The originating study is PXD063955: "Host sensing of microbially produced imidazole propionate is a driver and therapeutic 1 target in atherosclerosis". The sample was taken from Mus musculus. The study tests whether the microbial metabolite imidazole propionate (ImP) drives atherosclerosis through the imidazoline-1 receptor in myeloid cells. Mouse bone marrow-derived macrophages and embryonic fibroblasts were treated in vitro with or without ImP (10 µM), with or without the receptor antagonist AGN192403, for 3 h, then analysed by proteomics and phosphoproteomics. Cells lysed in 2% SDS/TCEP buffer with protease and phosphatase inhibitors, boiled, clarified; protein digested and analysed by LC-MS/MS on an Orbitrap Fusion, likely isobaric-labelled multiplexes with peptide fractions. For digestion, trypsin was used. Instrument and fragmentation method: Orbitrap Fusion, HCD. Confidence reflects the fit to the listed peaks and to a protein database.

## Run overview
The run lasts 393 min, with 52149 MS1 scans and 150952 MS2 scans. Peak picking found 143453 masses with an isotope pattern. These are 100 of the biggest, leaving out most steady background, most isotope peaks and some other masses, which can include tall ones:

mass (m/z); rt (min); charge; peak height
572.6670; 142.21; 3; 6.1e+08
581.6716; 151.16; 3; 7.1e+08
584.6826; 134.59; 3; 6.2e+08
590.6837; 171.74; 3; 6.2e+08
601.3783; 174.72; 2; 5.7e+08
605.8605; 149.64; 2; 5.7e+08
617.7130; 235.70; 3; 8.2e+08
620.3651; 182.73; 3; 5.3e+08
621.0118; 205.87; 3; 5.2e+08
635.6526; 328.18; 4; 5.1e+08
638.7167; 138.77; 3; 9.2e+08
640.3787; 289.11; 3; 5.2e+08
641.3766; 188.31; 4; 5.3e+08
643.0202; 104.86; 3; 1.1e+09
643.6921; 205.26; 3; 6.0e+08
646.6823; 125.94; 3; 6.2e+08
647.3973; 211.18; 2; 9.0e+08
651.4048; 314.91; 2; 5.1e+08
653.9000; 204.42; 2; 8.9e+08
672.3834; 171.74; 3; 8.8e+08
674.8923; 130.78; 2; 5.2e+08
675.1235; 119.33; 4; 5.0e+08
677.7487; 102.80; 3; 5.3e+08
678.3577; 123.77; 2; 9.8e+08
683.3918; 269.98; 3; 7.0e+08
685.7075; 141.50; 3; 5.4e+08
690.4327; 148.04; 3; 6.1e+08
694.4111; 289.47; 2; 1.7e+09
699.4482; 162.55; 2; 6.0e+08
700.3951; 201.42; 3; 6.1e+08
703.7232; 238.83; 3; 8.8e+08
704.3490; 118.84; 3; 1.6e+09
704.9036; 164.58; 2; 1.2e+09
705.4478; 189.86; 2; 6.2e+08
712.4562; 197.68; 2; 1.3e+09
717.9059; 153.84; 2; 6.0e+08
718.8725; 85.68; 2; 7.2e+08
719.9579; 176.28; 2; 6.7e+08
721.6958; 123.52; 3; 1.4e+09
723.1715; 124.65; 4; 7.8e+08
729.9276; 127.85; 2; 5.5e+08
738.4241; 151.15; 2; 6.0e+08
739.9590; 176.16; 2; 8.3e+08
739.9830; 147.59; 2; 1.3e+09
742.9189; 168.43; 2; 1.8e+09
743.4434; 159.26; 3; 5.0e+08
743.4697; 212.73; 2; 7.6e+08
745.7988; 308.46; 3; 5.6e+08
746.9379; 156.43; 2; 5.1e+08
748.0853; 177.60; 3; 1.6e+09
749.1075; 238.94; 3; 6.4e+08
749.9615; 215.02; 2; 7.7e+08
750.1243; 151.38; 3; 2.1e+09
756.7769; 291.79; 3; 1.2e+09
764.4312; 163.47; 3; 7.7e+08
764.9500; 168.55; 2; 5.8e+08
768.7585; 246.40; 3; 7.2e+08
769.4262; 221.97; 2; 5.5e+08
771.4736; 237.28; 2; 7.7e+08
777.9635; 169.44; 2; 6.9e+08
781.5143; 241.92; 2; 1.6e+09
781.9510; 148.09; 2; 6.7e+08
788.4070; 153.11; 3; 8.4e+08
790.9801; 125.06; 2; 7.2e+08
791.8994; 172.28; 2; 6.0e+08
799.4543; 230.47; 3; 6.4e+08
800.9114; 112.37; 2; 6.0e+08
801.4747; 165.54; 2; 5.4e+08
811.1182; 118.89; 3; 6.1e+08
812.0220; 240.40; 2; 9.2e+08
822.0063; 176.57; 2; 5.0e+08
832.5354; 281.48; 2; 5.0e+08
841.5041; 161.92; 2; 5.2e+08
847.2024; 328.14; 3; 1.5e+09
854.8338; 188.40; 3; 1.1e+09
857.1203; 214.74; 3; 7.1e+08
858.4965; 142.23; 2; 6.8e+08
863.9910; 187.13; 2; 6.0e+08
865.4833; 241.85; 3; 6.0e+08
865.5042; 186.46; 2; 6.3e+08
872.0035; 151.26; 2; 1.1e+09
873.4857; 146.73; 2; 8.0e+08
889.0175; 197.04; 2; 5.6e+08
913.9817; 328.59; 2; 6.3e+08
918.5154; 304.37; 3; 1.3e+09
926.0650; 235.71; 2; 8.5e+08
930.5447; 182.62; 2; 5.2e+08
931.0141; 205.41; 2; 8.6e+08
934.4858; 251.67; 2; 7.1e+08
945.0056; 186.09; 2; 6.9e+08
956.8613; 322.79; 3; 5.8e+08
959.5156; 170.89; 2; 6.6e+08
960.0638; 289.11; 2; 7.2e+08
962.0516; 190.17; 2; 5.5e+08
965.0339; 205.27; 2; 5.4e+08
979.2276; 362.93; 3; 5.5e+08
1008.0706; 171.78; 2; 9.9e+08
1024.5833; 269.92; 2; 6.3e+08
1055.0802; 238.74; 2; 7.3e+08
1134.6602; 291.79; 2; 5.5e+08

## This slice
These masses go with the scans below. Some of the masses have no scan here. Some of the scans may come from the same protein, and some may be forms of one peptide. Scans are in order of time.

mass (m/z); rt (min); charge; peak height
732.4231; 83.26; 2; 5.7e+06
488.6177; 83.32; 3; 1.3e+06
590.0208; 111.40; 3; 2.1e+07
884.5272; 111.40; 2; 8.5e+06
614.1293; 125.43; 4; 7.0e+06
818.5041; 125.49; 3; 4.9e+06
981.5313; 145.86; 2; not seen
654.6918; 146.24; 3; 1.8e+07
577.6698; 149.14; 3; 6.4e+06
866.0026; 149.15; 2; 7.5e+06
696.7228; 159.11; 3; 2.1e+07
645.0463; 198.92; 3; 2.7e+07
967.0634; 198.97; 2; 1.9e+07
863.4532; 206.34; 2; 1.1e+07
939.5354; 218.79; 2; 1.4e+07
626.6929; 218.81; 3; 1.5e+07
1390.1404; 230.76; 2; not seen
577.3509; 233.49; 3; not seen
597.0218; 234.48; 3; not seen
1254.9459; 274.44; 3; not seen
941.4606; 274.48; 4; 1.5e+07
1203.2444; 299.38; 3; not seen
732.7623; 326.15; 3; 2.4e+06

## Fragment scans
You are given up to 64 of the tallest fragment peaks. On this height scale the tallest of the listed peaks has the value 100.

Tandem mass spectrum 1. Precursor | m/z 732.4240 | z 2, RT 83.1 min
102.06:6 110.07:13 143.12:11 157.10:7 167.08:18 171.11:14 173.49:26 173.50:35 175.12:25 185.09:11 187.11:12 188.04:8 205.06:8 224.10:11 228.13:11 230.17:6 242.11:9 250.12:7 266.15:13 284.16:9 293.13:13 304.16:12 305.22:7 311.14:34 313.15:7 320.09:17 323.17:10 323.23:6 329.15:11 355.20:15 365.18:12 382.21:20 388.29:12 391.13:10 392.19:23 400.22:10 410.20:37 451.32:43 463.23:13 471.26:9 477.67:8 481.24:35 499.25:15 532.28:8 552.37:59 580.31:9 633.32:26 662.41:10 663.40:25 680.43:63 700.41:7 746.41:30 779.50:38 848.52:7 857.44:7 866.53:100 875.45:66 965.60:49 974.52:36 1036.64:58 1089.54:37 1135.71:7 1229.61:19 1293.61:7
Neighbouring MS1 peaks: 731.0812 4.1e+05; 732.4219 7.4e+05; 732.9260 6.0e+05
ID: SGPSVAVSVQTK[TMTpro]
Estimated confidence: 0.98
Could also be: -
Protein: WW domain-binding protein 11 (Wbp11, Q923D5)
Assigned peaks: {"866.53": "y5", "680.43": "y3", "552.37": "y2", "1036.64": "y7", "965.60": "y6", "451.32": "y1", "779.50": "y4", "410.20": "b5-18", "481.24": "b6-18", "311.14": "b4-18", "663.40": "y3-17", "167.08": "internal PS-18", "355.20": "internal PSVA", "499.25": "b6", "171.11": "internal VA", "266.15": "internal PSV-18", "187.11": "internal SV", "228.13": "internal VQ", "185.09": "internal PS", "329.15": "b4", "143.12": "internal VA-28", "224.10": "b3-18", "662.41": "y3-18", "580.31": "b7-18", "242.11": "b3", "284.16": "internal PSV", "471.26": "a6", "157.10": "internal PS-28", "848.52": "y5-18", "1135.71": "y8", "305.22": "intact tag"}

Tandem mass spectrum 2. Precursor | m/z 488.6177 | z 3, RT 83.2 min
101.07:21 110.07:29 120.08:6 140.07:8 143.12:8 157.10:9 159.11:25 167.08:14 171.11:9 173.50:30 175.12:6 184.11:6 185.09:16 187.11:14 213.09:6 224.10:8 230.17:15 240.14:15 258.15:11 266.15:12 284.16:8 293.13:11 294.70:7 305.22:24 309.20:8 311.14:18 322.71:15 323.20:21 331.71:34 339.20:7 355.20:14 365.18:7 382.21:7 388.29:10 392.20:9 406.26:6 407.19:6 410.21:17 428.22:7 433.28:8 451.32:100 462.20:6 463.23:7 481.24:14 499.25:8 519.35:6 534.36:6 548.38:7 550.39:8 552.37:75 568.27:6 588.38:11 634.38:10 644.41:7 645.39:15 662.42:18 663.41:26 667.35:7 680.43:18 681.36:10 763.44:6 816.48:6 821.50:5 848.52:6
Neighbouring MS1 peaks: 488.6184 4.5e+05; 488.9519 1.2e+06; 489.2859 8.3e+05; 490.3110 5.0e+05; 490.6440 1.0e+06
Same neutral mass as scan 1, at another charge and at about the same time. Shared peaks include scan 1's b6, y1, y2 and y3.
ID: SGPSVAVSVQTK[TMTpro]
Estimated confidence: 0.90
Could also be: -
Protein: WW domain-binding protein 11 (Wbp11, Q923D5)
Assigned peaks: {"451.32": "y1", "552.37": "y2", "331.71": "y3-18(2+)", "663.41": "y3-17", "159.11": "internal SV-28", "305.22": "intact tag", "101.07": "imm Q", "662.42": "y3-18", "311.14": "b4-18", "680.43": "y3", "410.21": "b5-18", "185.09": "internal PS", "240.14": "internal SVA-18", "167.08": "internal PS-18", "187.11": "internal SV", "355.20": "internal PSVA", "481.24": "b6-18", "266.15": "internal PSV-18", "258.15": "internal SVA", "157.10": "internal PS-28", "171.11": "internal VA", "499.25": "b6", "143.12": "internal VA-28", "224.10": "b3-18", "284.16": "internal PSV", "667.35": "b8-18", "428.22": "b5", "534.36": "y2-18", "848.52": "y5-18"}

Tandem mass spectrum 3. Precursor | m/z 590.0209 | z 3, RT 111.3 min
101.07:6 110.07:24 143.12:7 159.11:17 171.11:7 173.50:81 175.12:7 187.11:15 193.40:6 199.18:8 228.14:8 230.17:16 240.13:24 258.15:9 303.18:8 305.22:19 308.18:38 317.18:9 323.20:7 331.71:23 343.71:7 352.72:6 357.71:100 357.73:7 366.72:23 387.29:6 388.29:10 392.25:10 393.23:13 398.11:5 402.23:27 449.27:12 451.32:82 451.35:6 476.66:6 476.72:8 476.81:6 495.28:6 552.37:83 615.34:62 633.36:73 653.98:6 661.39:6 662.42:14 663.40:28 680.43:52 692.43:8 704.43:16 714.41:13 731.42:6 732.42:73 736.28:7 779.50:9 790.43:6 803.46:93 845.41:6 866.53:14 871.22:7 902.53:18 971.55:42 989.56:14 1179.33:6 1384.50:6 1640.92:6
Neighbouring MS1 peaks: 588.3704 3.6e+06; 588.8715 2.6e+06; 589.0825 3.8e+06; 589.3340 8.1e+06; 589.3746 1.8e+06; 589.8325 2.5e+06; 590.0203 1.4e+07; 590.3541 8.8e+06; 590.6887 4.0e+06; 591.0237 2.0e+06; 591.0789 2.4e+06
Compared with scan 1, the neutral mass is about 304.21 Da heavier. Recurring here: scan 1's y1, y2, y3, y4 and y5. Shifted by that mass: scan 1's b4 to 633.36, b6 to 803.46.
ID: [TMTpro]-SGPSVAVSVQTK[TMTpro]
Estimated confidence: 0.99
Could also be: -
Protein: WW domain-binding protein 11 (Wbp11, Q923D5)
Assigned peaks: {"803.46": "b6", "552.37": "y2", "451.32": "y1", "732.42": "b5", "633.36": "b4", "615.34": "b4-18", "680.43": "y3", "971.55": "b8-18", "663.40": "y3-17", "240.13": "internal SVA-18", "331.71": "y3-18(2+)", "305.22": "intact tag", "902.53": "b7", "159.11": "internal SV-28", "704.43": "a5", "187.11": "internal SV", "866.53": "y5", "989.56": "b8", "662.42": "y3-18", "714.41": "b5-18", "449.27": "b2", "392.25": "b1", "258.15": "internal SVA", "779.50": "y4", "228.14": "internal VQ", "143.12": "internal VA-28", "171.11": "internal VA", "101.07": "imm Q"}

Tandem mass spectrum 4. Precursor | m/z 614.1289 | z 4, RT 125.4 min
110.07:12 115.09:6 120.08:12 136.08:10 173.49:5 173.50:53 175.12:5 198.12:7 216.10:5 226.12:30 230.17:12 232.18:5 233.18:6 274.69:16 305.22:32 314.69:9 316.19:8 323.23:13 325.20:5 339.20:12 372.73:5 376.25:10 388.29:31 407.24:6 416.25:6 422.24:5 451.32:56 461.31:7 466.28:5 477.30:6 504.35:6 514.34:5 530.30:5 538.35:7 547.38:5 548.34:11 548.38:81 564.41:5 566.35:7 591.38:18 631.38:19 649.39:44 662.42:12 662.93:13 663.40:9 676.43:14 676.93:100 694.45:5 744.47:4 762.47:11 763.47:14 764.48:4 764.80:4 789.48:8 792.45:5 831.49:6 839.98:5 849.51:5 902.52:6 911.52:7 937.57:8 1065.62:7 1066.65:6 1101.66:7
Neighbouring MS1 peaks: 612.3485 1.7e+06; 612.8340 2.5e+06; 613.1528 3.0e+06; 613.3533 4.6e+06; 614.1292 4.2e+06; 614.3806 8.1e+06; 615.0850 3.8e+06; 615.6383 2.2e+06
ID: [TMTpro]-ATATISAK[TMTpro]PQITNPK[TMTpro]
Estimated confidence: 0.99
Could also be: -
Protein: WW domain-binding protein 11 (Wbp11, Q923D5)
Assigned peaks: {"676.93": "b8(2+)", "548.38": "y2", "451.32": "y1", "649.39": "b4", "305.22": "intact tag", "226.12": "internal PQ", "631.38": "b4-18", "591.38": "internal SAK[TMTpro]", "274.69": "y2(2+)", "763.47": "y4", "339.20": "internal PQI", "662.42": "y3", "548.34": "b3", "762.47": "b5", "376.25": "b1", "789.48": "b10(2+)", "1101.66": "y7", "198.12": "internal PQ-28", "504.35": "internal AK[TMTpro]", "831.49": "b6-18", "477.30": "b2", "902.52": "b7-18", "216.10": "internal TN", "849.51": "b6", "744.47": "b5-18"}

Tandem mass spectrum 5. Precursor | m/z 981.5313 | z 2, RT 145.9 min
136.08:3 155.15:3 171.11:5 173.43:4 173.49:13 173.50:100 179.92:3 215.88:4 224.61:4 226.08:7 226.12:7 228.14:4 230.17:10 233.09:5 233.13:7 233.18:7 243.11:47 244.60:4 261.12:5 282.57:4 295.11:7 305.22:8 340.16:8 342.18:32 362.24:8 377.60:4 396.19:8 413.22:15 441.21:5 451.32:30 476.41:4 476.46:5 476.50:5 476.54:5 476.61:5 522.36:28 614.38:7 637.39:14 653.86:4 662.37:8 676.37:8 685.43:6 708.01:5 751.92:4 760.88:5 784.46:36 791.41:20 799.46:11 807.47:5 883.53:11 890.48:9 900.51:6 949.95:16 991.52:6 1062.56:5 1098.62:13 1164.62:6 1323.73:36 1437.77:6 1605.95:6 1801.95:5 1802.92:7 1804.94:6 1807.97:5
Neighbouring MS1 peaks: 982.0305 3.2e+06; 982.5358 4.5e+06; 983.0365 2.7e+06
ID: [TMTpro]-GWQDVTATNAYK[TMTpro]
Estimated confidence: 0.99
Could also be: -
Protein: Tumor protein D52 (Tpd52, Q62393)
Assigned peaks: {"451.32": "y1", "791.41": "b4", "799.46": "y4", "890.48": "b5", "362.24": "b1", "305.22": "intact tag", "676.37": "b3", "614.38": "y2", "900.51": "y5", "991.52": "b6", "685.43": "y3", "1062.56": "b7", "136.08": "imm Y"}

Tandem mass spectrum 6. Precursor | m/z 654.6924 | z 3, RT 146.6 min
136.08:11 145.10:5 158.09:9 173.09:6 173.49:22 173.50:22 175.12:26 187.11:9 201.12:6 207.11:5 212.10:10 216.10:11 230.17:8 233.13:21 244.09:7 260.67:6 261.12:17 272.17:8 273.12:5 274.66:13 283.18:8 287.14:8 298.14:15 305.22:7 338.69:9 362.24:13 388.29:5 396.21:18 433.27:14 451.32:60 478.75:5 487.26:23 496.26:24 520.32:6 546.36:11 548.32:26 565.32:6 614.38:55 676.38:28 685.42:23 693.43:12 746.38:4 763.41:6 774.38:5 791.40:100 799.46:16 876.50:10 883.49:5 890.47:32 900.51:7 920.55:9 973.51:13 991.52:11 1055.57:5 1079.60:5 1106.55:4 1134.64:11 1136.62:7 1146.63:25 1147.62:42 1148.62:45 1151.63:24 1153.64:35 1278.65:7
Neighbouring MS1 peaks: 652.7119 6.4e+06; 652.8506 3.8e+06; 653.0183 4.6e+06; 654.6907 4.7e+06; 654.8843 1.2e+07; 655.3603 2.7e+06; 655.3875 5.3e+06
The same neutral mass as scan 5, at another charge. Recurring here: scan 5's b4, b5, b6, y1, y2, y3, y4 and y5.
ID: [TMTpro]-GWQDVTATNAYK[TMTpro]
Estimated confidence: 0.99
Could also be: -
Protein: Tumor protein D52 (Tpd52, Q62393)
Assigned peaks: {"791.40": "b4", "451.32": "y1", "614.38": "y2", "890.47": "b5", "676.38": "b3", "548.32": "b2", "685.42": "y3", "799.46": "y4", "362.24": "b1", "973.51": "b6-18", "136.08": "imm Y", "991.52": "b6", "216.10": "internal TN", "287.14": "internal ATN", "900.51": "y5", "244.09": "internal QD", "305.22": "intact tag", "173.09": "internal TA", "520.32": "a2", "763.41": "a4", "201.12": "internal VT", "145.10": "internal TA-28", "883.49": "y5-17", "1055.57": "y7-17", "774.38": "b4-17"}

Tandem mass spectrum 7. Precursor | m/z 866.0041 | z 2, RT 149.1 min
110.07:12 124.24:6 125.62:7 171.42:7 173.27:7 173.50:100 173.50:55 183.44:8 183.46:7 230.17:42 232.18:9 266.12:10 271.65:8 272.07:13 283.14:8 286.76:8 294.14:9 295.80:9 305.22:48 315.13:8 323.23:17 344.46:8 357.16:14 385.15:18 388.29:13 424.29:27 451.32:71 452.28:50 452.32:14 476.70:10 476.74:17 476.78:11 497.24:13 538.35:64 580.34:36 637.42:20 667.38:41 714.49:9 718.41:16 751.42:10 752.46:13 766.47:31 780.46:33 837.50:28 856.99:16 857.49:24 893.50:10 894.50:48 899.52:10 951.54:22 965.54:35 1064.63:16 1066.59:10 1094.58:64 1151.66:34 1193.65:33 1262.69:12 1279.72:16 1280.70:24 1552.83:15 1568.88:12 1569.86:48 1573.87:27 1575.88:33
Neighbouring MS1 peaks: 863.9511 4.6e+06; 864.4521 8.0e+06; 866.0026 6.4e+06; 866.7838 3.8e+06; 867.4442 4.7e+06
ID: [TMTpro]-FQSLNAEVSK[TMTpro]
Estimated confidence: 0.99
Could also be: -
Protein: Leukocyte elastase inhibitor A (Serpinb1a, Q9D154)
Assigned peaks: {"451.32": "y1", "1094.58": "b7", "538.35": "y2", "452.28": "b1", "305.22": "intact tag", "894.50": "b5", "667.38": "b3", "580.34": "b2", "965.54": "b6", "1151.66": "y8", "1193.65": "b8", "780.46": "b4", "766.47": "y4", "837.50": "y5", "424.29": "a1", "1280.70": "b9", "857.49": "p-17(2+)", "951.54": "y6", "637.42": "y3", "1064.63": "y7", "856.99": "p-18(2+)", "1279.72": "y9", "752.46": "a4", "1066.59": "a7", "315.13": "internal NAE"}

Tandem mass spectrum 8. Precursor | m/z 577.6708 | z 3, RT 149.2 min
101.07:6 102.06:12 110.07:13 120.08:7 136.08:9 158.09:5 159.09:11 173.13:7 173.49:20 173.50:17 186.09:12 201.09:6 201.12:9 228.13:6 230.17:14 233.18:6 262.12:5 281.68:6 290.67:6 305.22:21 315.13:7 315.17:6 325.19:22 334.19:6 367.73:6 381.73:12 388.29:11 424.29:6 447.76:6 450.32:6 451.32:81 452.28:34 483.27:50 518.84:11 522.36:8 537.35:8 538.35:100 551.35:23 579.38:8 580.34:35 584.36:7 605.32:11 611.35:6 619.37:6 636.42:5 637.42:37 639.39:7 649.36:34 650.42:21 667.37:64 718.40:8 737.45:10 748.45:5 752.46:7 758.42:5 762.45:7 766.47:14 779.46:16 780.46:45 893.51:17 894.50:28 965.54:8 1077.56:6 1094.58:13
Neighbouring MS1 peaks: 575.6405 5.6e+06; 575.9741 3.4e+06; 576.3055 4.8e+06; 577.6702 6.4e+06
The same neutral mass as scan 7, at another charge and at about the same time. Recurring here: scan 7's b4, b5, b6, b7, y1, y2, y3 and y4.
ID: [TMTpro]-FQSLNAEVSK[TMTpro]
Estimated confidence: 0.99
Could also be: -
Protein: Leukocyte elastase inhibitor A (Serpinb1a, Q9D154)
Assigned peaks: {"538.35": "y2", "451.32": "y1", "667.37": "b3", "780.46": "b4", "637.42": "y3", "580.34": "b2", "649.36": "b3-18", "452.28": "b1", "894.50": "b5", "305.22": "intact tag", "766.47": "y4", "1094.58": "b7", "102.06": "imm E", "186.09": "internal NA", "201.12": "internal SL", "965.54": "b6", "752.46": "a4", "762.45": "b4-18", "315.13": "internal NAE", "120.08": "imm F", "639.39": "a3", "173.13": "internal SL-28", "228.13": "internal LN", "315.17": "internal SLN", "424.29": "a1", "101.07": "imm Q", "201.09": "internal AE", "1077.56": "b7-17", "158.09": "internal NA-28", "748.45": "y4-18"}

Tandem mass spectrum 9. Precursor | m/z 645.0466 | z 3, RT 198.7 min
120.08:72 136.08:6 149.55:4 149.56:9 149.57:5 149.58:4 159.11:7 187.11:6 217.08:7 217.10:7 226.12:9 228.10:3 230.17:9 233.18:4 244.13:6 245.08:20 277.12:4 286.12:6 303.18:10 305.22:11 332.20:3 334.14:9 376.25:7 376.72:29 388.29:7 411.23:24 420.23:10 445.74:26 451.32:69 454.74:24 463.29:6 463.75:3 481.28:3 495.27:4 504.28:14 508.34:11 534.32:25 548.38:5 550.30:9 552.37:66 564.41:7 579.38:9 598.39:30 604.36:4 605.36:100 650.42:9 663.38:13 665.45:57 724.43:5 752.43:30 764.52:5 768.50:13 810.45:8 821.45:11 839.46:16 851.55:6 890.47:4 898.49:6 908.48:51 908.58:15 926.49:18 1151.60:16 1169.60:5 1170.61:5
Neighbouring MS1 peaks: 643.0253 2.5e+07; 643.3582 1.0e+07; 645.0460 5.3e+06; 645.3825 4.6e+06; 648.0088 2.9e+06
ID: [TMTpro]-ASAAFSSVGSVITK[TMTpro]
Estimated confidence: 0.99
Could also be: -
Protein: Tumor protein D52 (Tpd52, Q62393)
Assigned peaks: {"605.36": "b4", "120.08": "imm F", "451.32": "y1", "552.37": "y2", "665.45": "y3", "908.48": "b7-18", "752.43": "b5", "534.32": "b3", "926.49": "b7", "1151.60": "b10-18", "839.46": "b6", "908.58": "y6", "821.45": "b6-18", "305.22": "intact tag", "226.12": "internal SVG-18", "376.25": "b1", "159.11": "internal SV-28", "244.13": "internal SVG", "463.29": "b2", "851.55": "y5", "898.49": "a7", "187.11": "internal SV", "1170.61": "b10 iso1", "764.52": "y4", "1169.60": "b10", "724.43": "a5"}
Likely co-fragmented peptide: [TMTpro]-NMLFSGTNIAAGK[TMTpro]/3 at m/z 644.70, with y2 508.34, b2 550.30, y3 579.38, y4 650.42, b3 663.38, b4 810.45

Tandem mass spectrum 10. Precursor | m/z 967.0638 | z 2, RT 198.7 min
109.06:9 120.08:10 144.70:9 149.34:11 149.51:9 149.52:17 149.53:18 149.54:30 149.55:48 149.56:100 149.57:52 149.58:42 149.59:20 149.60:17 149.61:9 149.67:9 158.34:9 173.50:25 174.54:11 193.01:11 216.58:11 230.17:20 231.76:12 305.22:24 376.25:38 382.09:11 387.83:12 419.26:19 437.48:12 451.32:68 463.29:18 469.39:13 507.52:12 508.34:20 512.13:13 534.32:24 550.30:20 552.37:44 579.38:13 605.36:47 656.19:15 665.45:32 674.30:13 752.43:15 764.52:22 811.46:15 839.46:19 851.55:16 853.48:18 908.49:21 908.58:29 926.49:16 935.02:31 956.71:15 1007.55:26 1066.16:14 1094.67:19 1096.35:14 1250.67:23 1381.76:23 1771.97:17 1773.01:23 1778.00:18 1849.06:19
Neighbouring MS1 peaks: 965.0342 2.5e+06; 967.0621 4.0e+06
Same neutral mass as scan 9, in a different charge state and at about the same time. The peaks in common include that scan's b6, b7, y1, y2, y3, y4, y5 and y6.
ID: [TMTpro]-ASAAFSSVGSVITK[TMTpro]
Estimated confidence: 0.99
Could also be: -
Protein: Tumor protein D52 (Tpd52, Q62393)
Assigned peaks: {"451.32": "y1", "605.36": "b4", "552.37": "y2", "376.25": "b1", "665.45": "y3", "908.58": "y6", "1007.55": "b8-18", "534.32": "b3", "305.22": "intact tag", "1250.67": "b11-18", "1381.76": "b12", "764.52": "y4", "908.49": "b7-18", "839.46": "b6", "1094.67": "y8", "463.29": "b2", "926.49": "b7", "851.55": "y5", "752.43": "b5", "811.46": "a6", "120.08": "imm F"}

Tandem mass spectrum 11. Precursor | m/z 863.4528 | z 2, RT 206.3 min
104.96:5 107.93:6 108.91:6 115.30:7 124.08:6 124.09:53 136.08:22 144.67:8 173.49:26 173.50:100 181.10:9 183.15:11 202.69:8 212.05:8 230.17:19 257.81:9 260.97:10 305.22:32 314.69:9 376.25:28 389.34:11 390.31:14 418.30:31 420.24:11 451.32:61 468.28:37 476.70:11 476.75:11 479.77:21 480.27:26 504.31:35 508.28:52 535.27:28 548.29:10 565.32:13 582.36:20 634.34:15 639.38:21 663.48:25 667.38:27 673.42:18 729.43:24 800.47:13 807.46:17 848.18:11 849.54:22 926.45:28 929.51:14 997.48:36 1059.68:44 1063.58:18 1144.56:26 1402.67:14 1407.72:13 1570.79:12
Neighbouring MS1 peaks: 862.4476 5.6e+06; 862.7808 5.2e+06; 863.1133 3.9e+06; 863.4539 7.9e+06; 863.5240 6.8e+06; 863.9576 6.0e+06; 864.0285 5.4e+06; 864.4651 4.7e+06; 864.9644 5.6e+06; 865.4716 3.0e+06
ID: [TMTpro]-DDVYEAFMK[TMTpro]
Estimated confidence: 0.99
Could also be: -
Protein: WW domain-binding protein 11 (Wbp11, Q923D5)
Assigned peaks: {"451.32": "y1", "997.48": "b6", "305.22": "intact tag", "926.45": "b5", "535.27": "b2", "1144.56": "b7", "729.43": "y3", "136.08": "imm Y", "582.36": "y2", "634.34": "b3", "929.51": "y5", "800.47": "y4", "420.24": "b1"}
Likely co-fragmented peptide: [TMTpro]-AQYPIADLVK[TMTpro]/2 at m/z 863.52, with b2 504.31, y3 663.48, b3 667.38, y5 849.54, y7 1059.68, b7 1063.58

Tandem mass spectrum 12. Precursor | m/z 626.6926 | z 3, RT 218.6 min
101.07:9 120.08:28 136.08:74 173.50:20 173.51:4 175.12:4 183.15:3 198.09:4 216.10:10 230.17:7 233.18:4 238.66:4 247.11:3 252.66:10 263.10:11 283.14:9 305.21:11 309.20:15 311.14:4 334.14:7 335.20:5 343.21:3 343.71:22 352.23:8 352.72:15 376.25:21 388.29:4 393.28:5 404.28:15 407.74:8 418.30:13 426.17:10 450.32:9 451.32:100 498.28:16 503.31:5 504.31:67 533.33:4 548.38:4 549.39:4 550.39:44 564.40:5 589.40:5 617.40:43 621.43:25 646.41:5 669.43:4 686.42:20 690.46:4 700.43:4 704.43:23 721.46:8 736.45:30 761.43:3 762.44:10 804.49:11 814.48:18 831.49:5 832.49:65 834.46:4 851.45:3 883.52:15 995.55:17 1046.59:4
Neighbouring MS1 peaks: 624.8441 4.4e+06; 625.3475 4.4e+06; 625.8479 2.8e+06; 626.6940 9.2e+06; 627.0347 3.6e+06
ID: [TMTpro]-AQLSQYFDAVK[TMTpro]
Estimated confidence: 0.99
Could also be: -
Protein: WW domain-binding protein 11 (Wbp11, Q923D5)
Assigned peaks: {"451.32": "y1", "136.08": "imm Y", "504.31": "b2", "832.49": "b5", "550.39": "y2", "617.40": "b3", "736.45": "y4", "120.08": "imm F", "621.43": "y3", "704.43": "b4", "376.25": "b1", "686.42": "b4-18", "814.48": "b5-18", "995.55": "b6", "883.52": "y5", "305.21": "intact tag", "804.49": "a5", "263.10": "internal FD", "216.10": "internal SQ", "426.17": "internal YFD", "283.14": "internal YF-28", "101.07": "imm Q", "334.14": "internal FDA", "589.40": "a3", "1046.59": "y6", "311.14": "internal YF", "198.09": "internal SQ-18"}

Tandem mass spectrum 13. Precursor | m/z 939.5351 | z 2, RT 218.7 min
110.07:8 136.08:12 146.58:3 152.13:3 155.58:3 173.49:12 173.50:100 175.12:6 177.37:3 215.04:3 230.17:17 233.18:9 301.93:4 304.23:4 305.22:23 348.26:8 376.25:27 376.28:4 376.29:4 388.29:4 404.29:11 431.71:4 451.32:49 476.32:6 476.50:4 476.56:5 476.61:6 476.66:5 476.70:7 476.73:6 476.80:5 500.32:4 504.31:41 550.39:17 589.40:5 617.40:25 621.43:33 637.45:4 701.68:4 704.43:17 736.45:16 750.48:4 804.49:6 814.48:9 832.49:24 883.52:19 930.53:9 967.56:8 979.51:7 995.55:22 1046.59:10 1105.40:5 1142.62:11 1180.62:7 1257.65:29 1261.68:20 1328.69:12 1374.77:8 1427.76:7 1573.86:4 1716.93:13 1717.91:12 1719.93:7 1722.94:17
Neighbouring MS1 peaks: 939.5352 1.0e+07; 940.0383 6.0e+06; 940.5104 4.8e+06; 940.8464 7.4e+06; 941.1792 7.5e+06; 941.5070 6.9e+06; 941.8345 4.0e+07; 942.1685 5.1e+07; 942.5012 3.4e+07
The same neutral mass as scan 12, at another charge and at about the same time. Shared peaks include that scan's b5, b6, y1, y2, y3, y4, y5 and y6.
ID: [TMTpro]-AQLSQYFDAVK[TMTpro]
Estimated confidence: 0.99
Could also be: -
Protein: WW domain-binding protein 11 (Wbp11, Q923D5)
Assigned peaks: {"451.32": "y1", "504.31": "b2", "621.43": "y3", "1257.65": "b8", "376.25": "b1", "617.40": "b3", "832.49": "b5", "305.22": "intact tag", "995.55": "b6", "1261.68": "y8", "883.52": "y5", "550.39": "y2", "704.43": "b4", "736.45": "y4", "136.08": "imm Y", "1328.69": "b9", "1142.62": "b7", "1046.59": "y6", "814.48": "b5-18", "930.53": "p-18(2+)", "1374.77": "y9", "348.26": "a1", "967.56": "a6", "1427.76": "b10", "804.49": "a5", "476.32": "a2", "589.40": "a3"}

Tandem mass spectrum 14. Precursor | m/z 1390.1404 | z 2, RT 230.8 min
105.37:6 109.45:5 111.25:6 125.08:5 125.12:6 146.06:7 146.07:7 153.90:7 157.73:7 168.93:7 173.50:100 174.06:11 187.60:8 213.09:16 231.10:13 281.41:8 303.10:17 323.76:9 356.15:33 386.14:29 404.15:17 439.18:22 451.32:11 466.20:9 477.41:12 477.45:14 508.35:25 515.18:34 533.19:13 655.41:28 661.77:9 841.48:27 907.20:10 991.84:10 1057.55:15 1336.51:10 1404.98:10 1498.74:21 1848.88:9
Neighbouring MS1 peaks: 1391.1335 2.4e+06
ID: [Acetyl]-MEVLQC[Carbamidomethyl]DGC[Carbamidomethyl]DFRAPSYEDLK[TMTpro]
Estimated confidence: 0.60
Could also be: none of these (0.40)
Protein: Zinc finger protein 462 (Znf462, B1AWL2), if the peptide is right
Assigned peaks: {"303.10": "b2", "174.06": "b1", "451.32": "y1", "146.06": "a1"}

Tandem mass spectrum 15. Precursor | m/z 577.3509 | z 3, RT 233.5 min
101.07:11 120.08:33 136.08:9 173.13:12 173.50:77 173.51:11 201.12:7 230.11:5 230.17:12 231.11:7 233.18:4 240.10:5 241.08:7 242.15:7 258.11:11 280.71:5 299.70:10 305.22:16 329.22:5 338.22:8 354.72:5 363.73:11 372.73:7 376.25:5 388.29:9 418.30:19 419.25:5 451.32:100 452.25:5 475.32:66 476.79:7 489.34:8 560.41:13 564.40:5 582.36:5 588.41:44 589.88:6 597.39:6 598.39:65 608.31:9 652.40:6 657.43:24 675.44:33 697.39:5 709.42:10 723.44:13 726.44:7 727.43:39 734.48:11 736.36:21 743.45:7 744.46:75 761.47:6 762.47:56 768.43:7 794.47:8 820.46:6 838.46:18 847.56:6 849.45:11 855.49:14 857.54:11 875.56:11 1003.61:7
ID: [TMTpro]-LGISSLQEFK[TMTpro]
Estimated confidence: 0.99
Could also be: -
Protein: Tumor protein D52 (Tpd52, Q62393)
Assigned peaks: {"451.32": "y1", "744.46": "b5-18", "475.32": "b2", "598.39": "y2", "762.47": "b5", "588.41": "b3", "727.43": "y3", "675.44": "b4", "120.08": "imm F", "657.43": "b4-18", "418.30": "b1", "838.46": "y4-17", "305.22": "intact tag", "855.49": "y4", "560.41": "a3", "173.13": "internal IS-28", "101.07": "imm Q", "734.48": "a5", "258.11": "internal QE", "875.56": "b6", "857.54": "b6-18", "709.42": "y3-18", "299.70": "y2(2+)", "242.15": "internal LQ", "1003.61": "b7", "201.12": "internal IS", "847.56": "a6", "230.11": "internal QE-28", "419.25": "y4-18(2+)", "240.10": "internal QE-18"}

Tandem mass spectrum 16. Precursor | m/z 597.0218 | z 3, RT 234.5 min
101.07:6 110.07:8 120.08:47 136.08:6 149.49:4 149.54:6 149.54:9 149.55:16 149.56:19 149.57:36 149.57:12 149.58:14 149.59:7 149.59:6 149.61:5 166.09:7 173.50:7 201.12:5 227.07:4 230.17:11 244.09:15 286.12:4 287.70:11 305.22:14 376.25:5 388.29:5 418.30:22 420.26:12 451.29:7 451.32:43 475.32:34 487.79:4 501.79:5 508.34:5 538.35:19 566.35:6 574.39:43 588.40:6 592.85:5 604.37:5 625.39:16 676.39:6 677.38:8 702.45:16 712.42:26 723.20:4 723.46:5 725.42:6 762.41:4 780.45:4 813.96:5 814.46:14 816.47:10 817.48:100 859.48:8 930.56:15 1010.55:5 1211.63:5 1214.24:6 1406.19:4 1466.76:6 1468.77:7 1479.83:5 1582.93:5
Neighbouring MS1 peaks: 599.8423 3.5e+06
ID: [TMTpro]-LGVQDLFSSSK[TMTpro]
Estimated confidence: 0.90
Could also be: -
Protein: Leukocyte elastase inhibitor A (Serpinb1a, Q9D154) (or a close relative)
Assigned peaks: {"817.48": "b5", "120.08": "imm F", "451.32": "y1", "574.39": "b3", "475.32": "b2", "712.42": "y4", "418.30": "b1", "538.35": "y2", "625.39": "y3", "702.45": "b4", "930.56": "b6", "244.09": "internal QD", "305.22": "intact tag", "859.48": "y5", "101.07": "imm Q"}

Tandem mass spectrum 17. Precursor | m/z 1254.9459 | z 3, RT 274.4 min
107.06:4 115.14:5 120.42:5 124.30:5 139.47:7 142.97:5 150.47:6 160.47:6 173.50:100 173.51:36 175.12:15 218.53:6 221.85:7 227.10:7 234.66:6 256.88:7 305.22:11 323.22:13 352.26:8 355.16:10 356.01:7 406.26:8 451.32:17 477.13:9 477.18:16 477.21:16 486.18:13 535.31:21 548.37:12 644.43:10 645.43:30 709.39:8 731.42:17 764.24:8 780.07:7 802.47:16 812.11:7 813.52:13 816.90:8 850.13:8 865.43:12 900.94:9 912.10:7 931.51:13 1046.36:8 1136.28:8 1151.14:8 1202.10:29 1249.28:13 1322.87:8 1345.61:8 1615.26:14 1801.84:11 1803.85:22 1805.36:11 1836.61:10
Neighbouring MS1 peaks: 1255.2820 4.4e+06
ID: [TMTpro]-TEPVAEEGEDAVTMLSAPEALTEEEQEELRR
Estimated confidence: 0.60
Could also be: none of these (0.40)
Protein: Tumor protein D52 (Tpd52, Q62393), if the peptide is right
Assigned peaks: {"535.31": "b2", "731.42": "b4", "802.47": "b5", "175.12": "y1", "931.51": "b6", "1249.28": "p-17(3+)", "305.22": "intact tag", "406.26": "b1"}

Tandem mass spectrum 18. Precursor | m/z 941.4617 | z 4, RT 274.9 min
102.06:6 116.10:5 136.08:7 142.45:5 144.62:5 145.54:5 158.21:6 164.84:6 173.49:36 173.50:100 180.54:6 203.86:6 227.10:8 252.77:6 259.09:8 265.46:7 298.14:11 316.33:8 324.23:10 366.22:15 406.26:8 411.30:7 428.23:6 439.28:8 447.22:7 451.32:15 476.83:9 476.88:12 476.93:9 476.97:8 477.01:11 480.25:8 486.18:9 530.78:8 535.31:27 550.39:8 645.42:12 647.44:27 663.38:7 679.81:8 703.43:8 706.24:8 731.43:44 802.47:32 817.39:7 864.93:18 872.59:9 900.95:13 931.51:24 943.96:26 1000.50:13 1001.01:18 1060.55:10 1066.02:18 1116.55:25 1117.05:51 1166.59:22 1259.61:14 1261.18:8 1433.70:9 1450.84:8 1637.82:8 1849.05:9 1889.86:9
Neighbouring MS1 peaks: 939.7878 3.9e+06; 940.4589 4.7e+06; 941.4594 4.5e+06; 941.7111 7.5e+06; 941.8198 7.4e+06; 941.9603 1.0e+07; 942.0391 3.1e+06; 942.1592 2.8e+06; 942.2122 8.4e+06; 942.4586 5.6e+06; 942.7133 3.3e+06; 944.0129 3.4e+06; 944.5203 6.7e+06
ID: [TMTpro]-TEPVAEEGEDAVTMLSAPEALTEEEQEELRR
Estimated confidence: 0.90
Could also be: -
Protein: Tumor protein D52 (Tpd52, Q62393)
Assigned peaks: {"1117.05": "y19(2+) iso1", "731.43": "b4", "802.47": "b5", "535.31": "b2", "943.96": "y16(2+)", "1116.55": "y19(2+)", "931.51": "b6", "1066.02": "y18(2+)", "864.93": "y14(2+)", "1001.01": "y17(2+) iso1", "1000.50": "y17(2+)", "298.14": "internal APE", "1060.55": "b7", "406.26": "b1", "480.25": "y7(2+)", "102.06": "imm E"}

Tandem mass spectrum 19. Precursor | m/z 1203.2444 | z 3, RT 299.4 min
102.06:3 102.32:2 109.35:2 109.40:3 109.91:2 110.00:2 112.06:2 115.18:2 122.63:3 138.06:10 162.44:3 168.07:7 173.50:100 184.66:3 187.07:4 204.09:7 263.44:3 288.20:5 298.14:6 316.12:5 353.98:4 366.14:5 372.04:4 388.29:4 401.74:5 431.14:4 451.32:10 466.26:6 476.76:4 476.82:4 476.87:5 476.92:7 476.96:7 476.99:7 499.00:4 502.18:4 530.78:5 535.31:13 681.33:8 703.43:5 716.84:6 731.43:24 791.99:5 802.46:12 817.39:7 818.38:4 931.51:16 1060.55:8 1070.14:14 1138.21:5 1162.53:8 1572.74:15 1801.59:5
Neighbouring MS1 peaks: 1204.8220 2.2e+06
ID: [TMTpro]-TEPVAEEGEDAVTMLSAPEALTEEEQEELR picked at isotope +1
Estimated confidence: 0.90
Could also be: -
Protein: Tumor protein D52 (Tpd52, Q62393)
Assigned peaks: {"731.43": "b4", "931.51": "b6", "1572.74": "y13", "535.31": "b2", "802.46": "b5", "1060.55": "b7", "1162.53": "y9", "298.14": "internal APE", "703.43": "a4", "288.20": "y2", "316.12": "internal EEG", "431.14": "internal EGED", "102.06": "imm E"}

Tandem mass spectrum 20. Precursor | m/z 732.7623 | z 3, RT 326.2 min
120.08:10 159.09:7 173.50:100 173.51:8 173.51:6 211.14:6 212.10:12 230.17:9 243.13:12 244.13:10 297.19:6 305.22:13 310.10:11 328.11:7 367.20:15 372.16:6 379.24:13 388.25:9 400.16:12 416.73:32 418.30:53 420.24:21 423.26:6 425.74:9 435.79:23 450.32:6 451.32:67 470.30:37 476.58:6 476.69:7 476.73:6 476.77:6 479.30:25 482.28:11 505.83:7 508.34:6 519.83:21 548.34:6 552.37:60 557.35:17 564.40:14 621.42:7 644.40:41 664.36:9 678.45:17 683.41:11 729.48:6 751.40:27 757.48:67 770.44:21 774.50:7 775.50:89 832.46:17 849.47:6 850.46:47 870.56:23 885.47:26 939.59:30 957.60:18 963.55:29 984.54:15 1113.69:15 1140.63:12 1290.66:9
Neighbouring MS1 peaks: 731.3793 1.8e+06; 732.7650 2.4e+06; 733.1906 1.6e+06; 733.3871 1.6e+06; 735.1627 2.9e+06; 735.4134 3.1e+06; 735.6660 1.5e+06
ID: [TMTpro]-IPELLSVGVVDSMTK[TMTpro]
Estimated confidence: 0.90
Could also be: -
Protein: Leukocyte elastase inhibitor A (Serpinb1a, Q9D154)
Assigned peaks: {"757.48": "b4", "451.32": "y1", "552.37": "y2", "418.30": "b1", "644.40": "b3", "939.59": "b6-18", "885.47": "y5", "870.56": "b5", "770.44": "y4", "957.60": "b6", "984.54": "y6", "1113.69": "b8", "305.22": "intact tag", "1140.63": "y8", "683.41": "y3", "244.13": "internal SVG", "729.48": "a4"}

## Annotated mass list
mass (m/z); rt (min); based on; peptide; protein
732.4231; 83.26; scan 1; SGPSVAVSVQTK[TMTpro]; Wbp11
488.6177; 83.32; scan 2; SGPSVAVSVQTK[TMTpro]; Wbp11
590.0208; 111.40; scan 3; [TMTpro]-SGPSVAVSVQTK[TMTpro]; Wbp11
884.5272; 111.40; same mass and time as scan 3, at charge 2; [TMTpro]-SGPSVAVSVQTK[TMTpro]; Wbp11
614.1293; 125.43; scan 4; [TMTpro]-ATATISAK[TMTpro]PQITNPK[TMTpro]; Wbp11
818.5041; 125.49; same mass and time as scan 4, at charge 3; [TMTpro]-ATATISAK[TMTpro]PQITNPK[TMTpro]; Wbp11
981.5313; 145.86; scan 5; [TMTpro]-GWQDVTATNAYK[TMTpro]; Tpd52
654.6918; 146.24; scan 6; [TMTpro]-GWQDVTATNAYK[TMTpro]; Tpd52
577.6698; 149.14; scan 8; [TMTpro]-FQSLNAEVSK[TMTpro]; Serpinb1a
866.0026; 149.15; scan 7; [TMTpro]-FQSLNAEVSK[TMTpro]; Serpinb1a
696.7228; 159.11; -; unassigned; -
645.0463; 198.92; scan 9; [TMTpro]-ASAAFSSVGSVITK[TMTpro]; Tpd52
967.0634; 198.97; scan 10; [TMTpro]-ASAAFSSVGSVITK[TMTpro]; Tpd52
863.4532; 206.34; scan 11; [TMTpro]-DDVYEAFMK[TMTpro]; Wbp11
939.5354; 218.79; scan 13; [TMTpro]-AQLSQYFDAVK[TMTpro]; Wbp11
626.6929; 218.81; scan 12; [TMTpro]-AQLSQYFDAVK[TMTpro]; Wbp11
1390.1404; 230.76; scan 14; [Acetyl]-MEVLQC[Carbamidomethyl]DGC[Carbamidomethyl]DFRAPSYEDLK[TMTpro] (uncertain); Znf462, if the peptide is right
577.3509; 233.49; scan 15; [TMTpro]-LGISSLQEFK[TMTpro]; Tpd52
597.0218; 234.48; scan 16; [TMTpro]-LGVQDLFSSSK[TMTpro]; Serpinb1a (or a close relative)
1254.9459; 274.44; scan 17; [TMTpro]-TEPVAEEGEDAVTMLSAPEALTEEEQEELRR (uncertain); Tpd52, if the peptide is right
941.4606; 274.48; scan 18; [TMTpro]-TEPVAEEGEDAVTMLSAPEALTEEEQEELRR; Tpd52
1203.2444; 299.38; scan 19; [TMTpro]-TEPVAEEGEDAVTMLSAPEALTEEEQEELR picked at isotope +1; Tpd52
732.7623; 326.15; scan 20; [TMTpro]-IPELLSVGVVDSMTK[TMTpro]; Serpinb1a

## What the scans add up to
- Scans 1, 2, 3, 4, 11, 12 and 13: 4 peptides of WW domain-binding protein 11 (Wbp11, Q923D5). These scans cover residues 119-129, 558-572 and 615-635 of its 641 residues.
- Scans 5, 6, 9, 10, 15, 18 and 19: 5 peptides of Tumor protein D52 (Tpd52, Q62393). These scans cover residues 50-80, 110-119, 125-136 and 149-162 of its 224 residues. Scan 17 may belong here too.
- Scans 7, 8, 16 and 20: 3 peptides of Leukocyte elastase inhibitor A (Serpinb1a, Q9D154). These scans cover residues 70-79, 144-158 and 291-301 of its 379 residues. 1 of the peptides could also come from a close relative.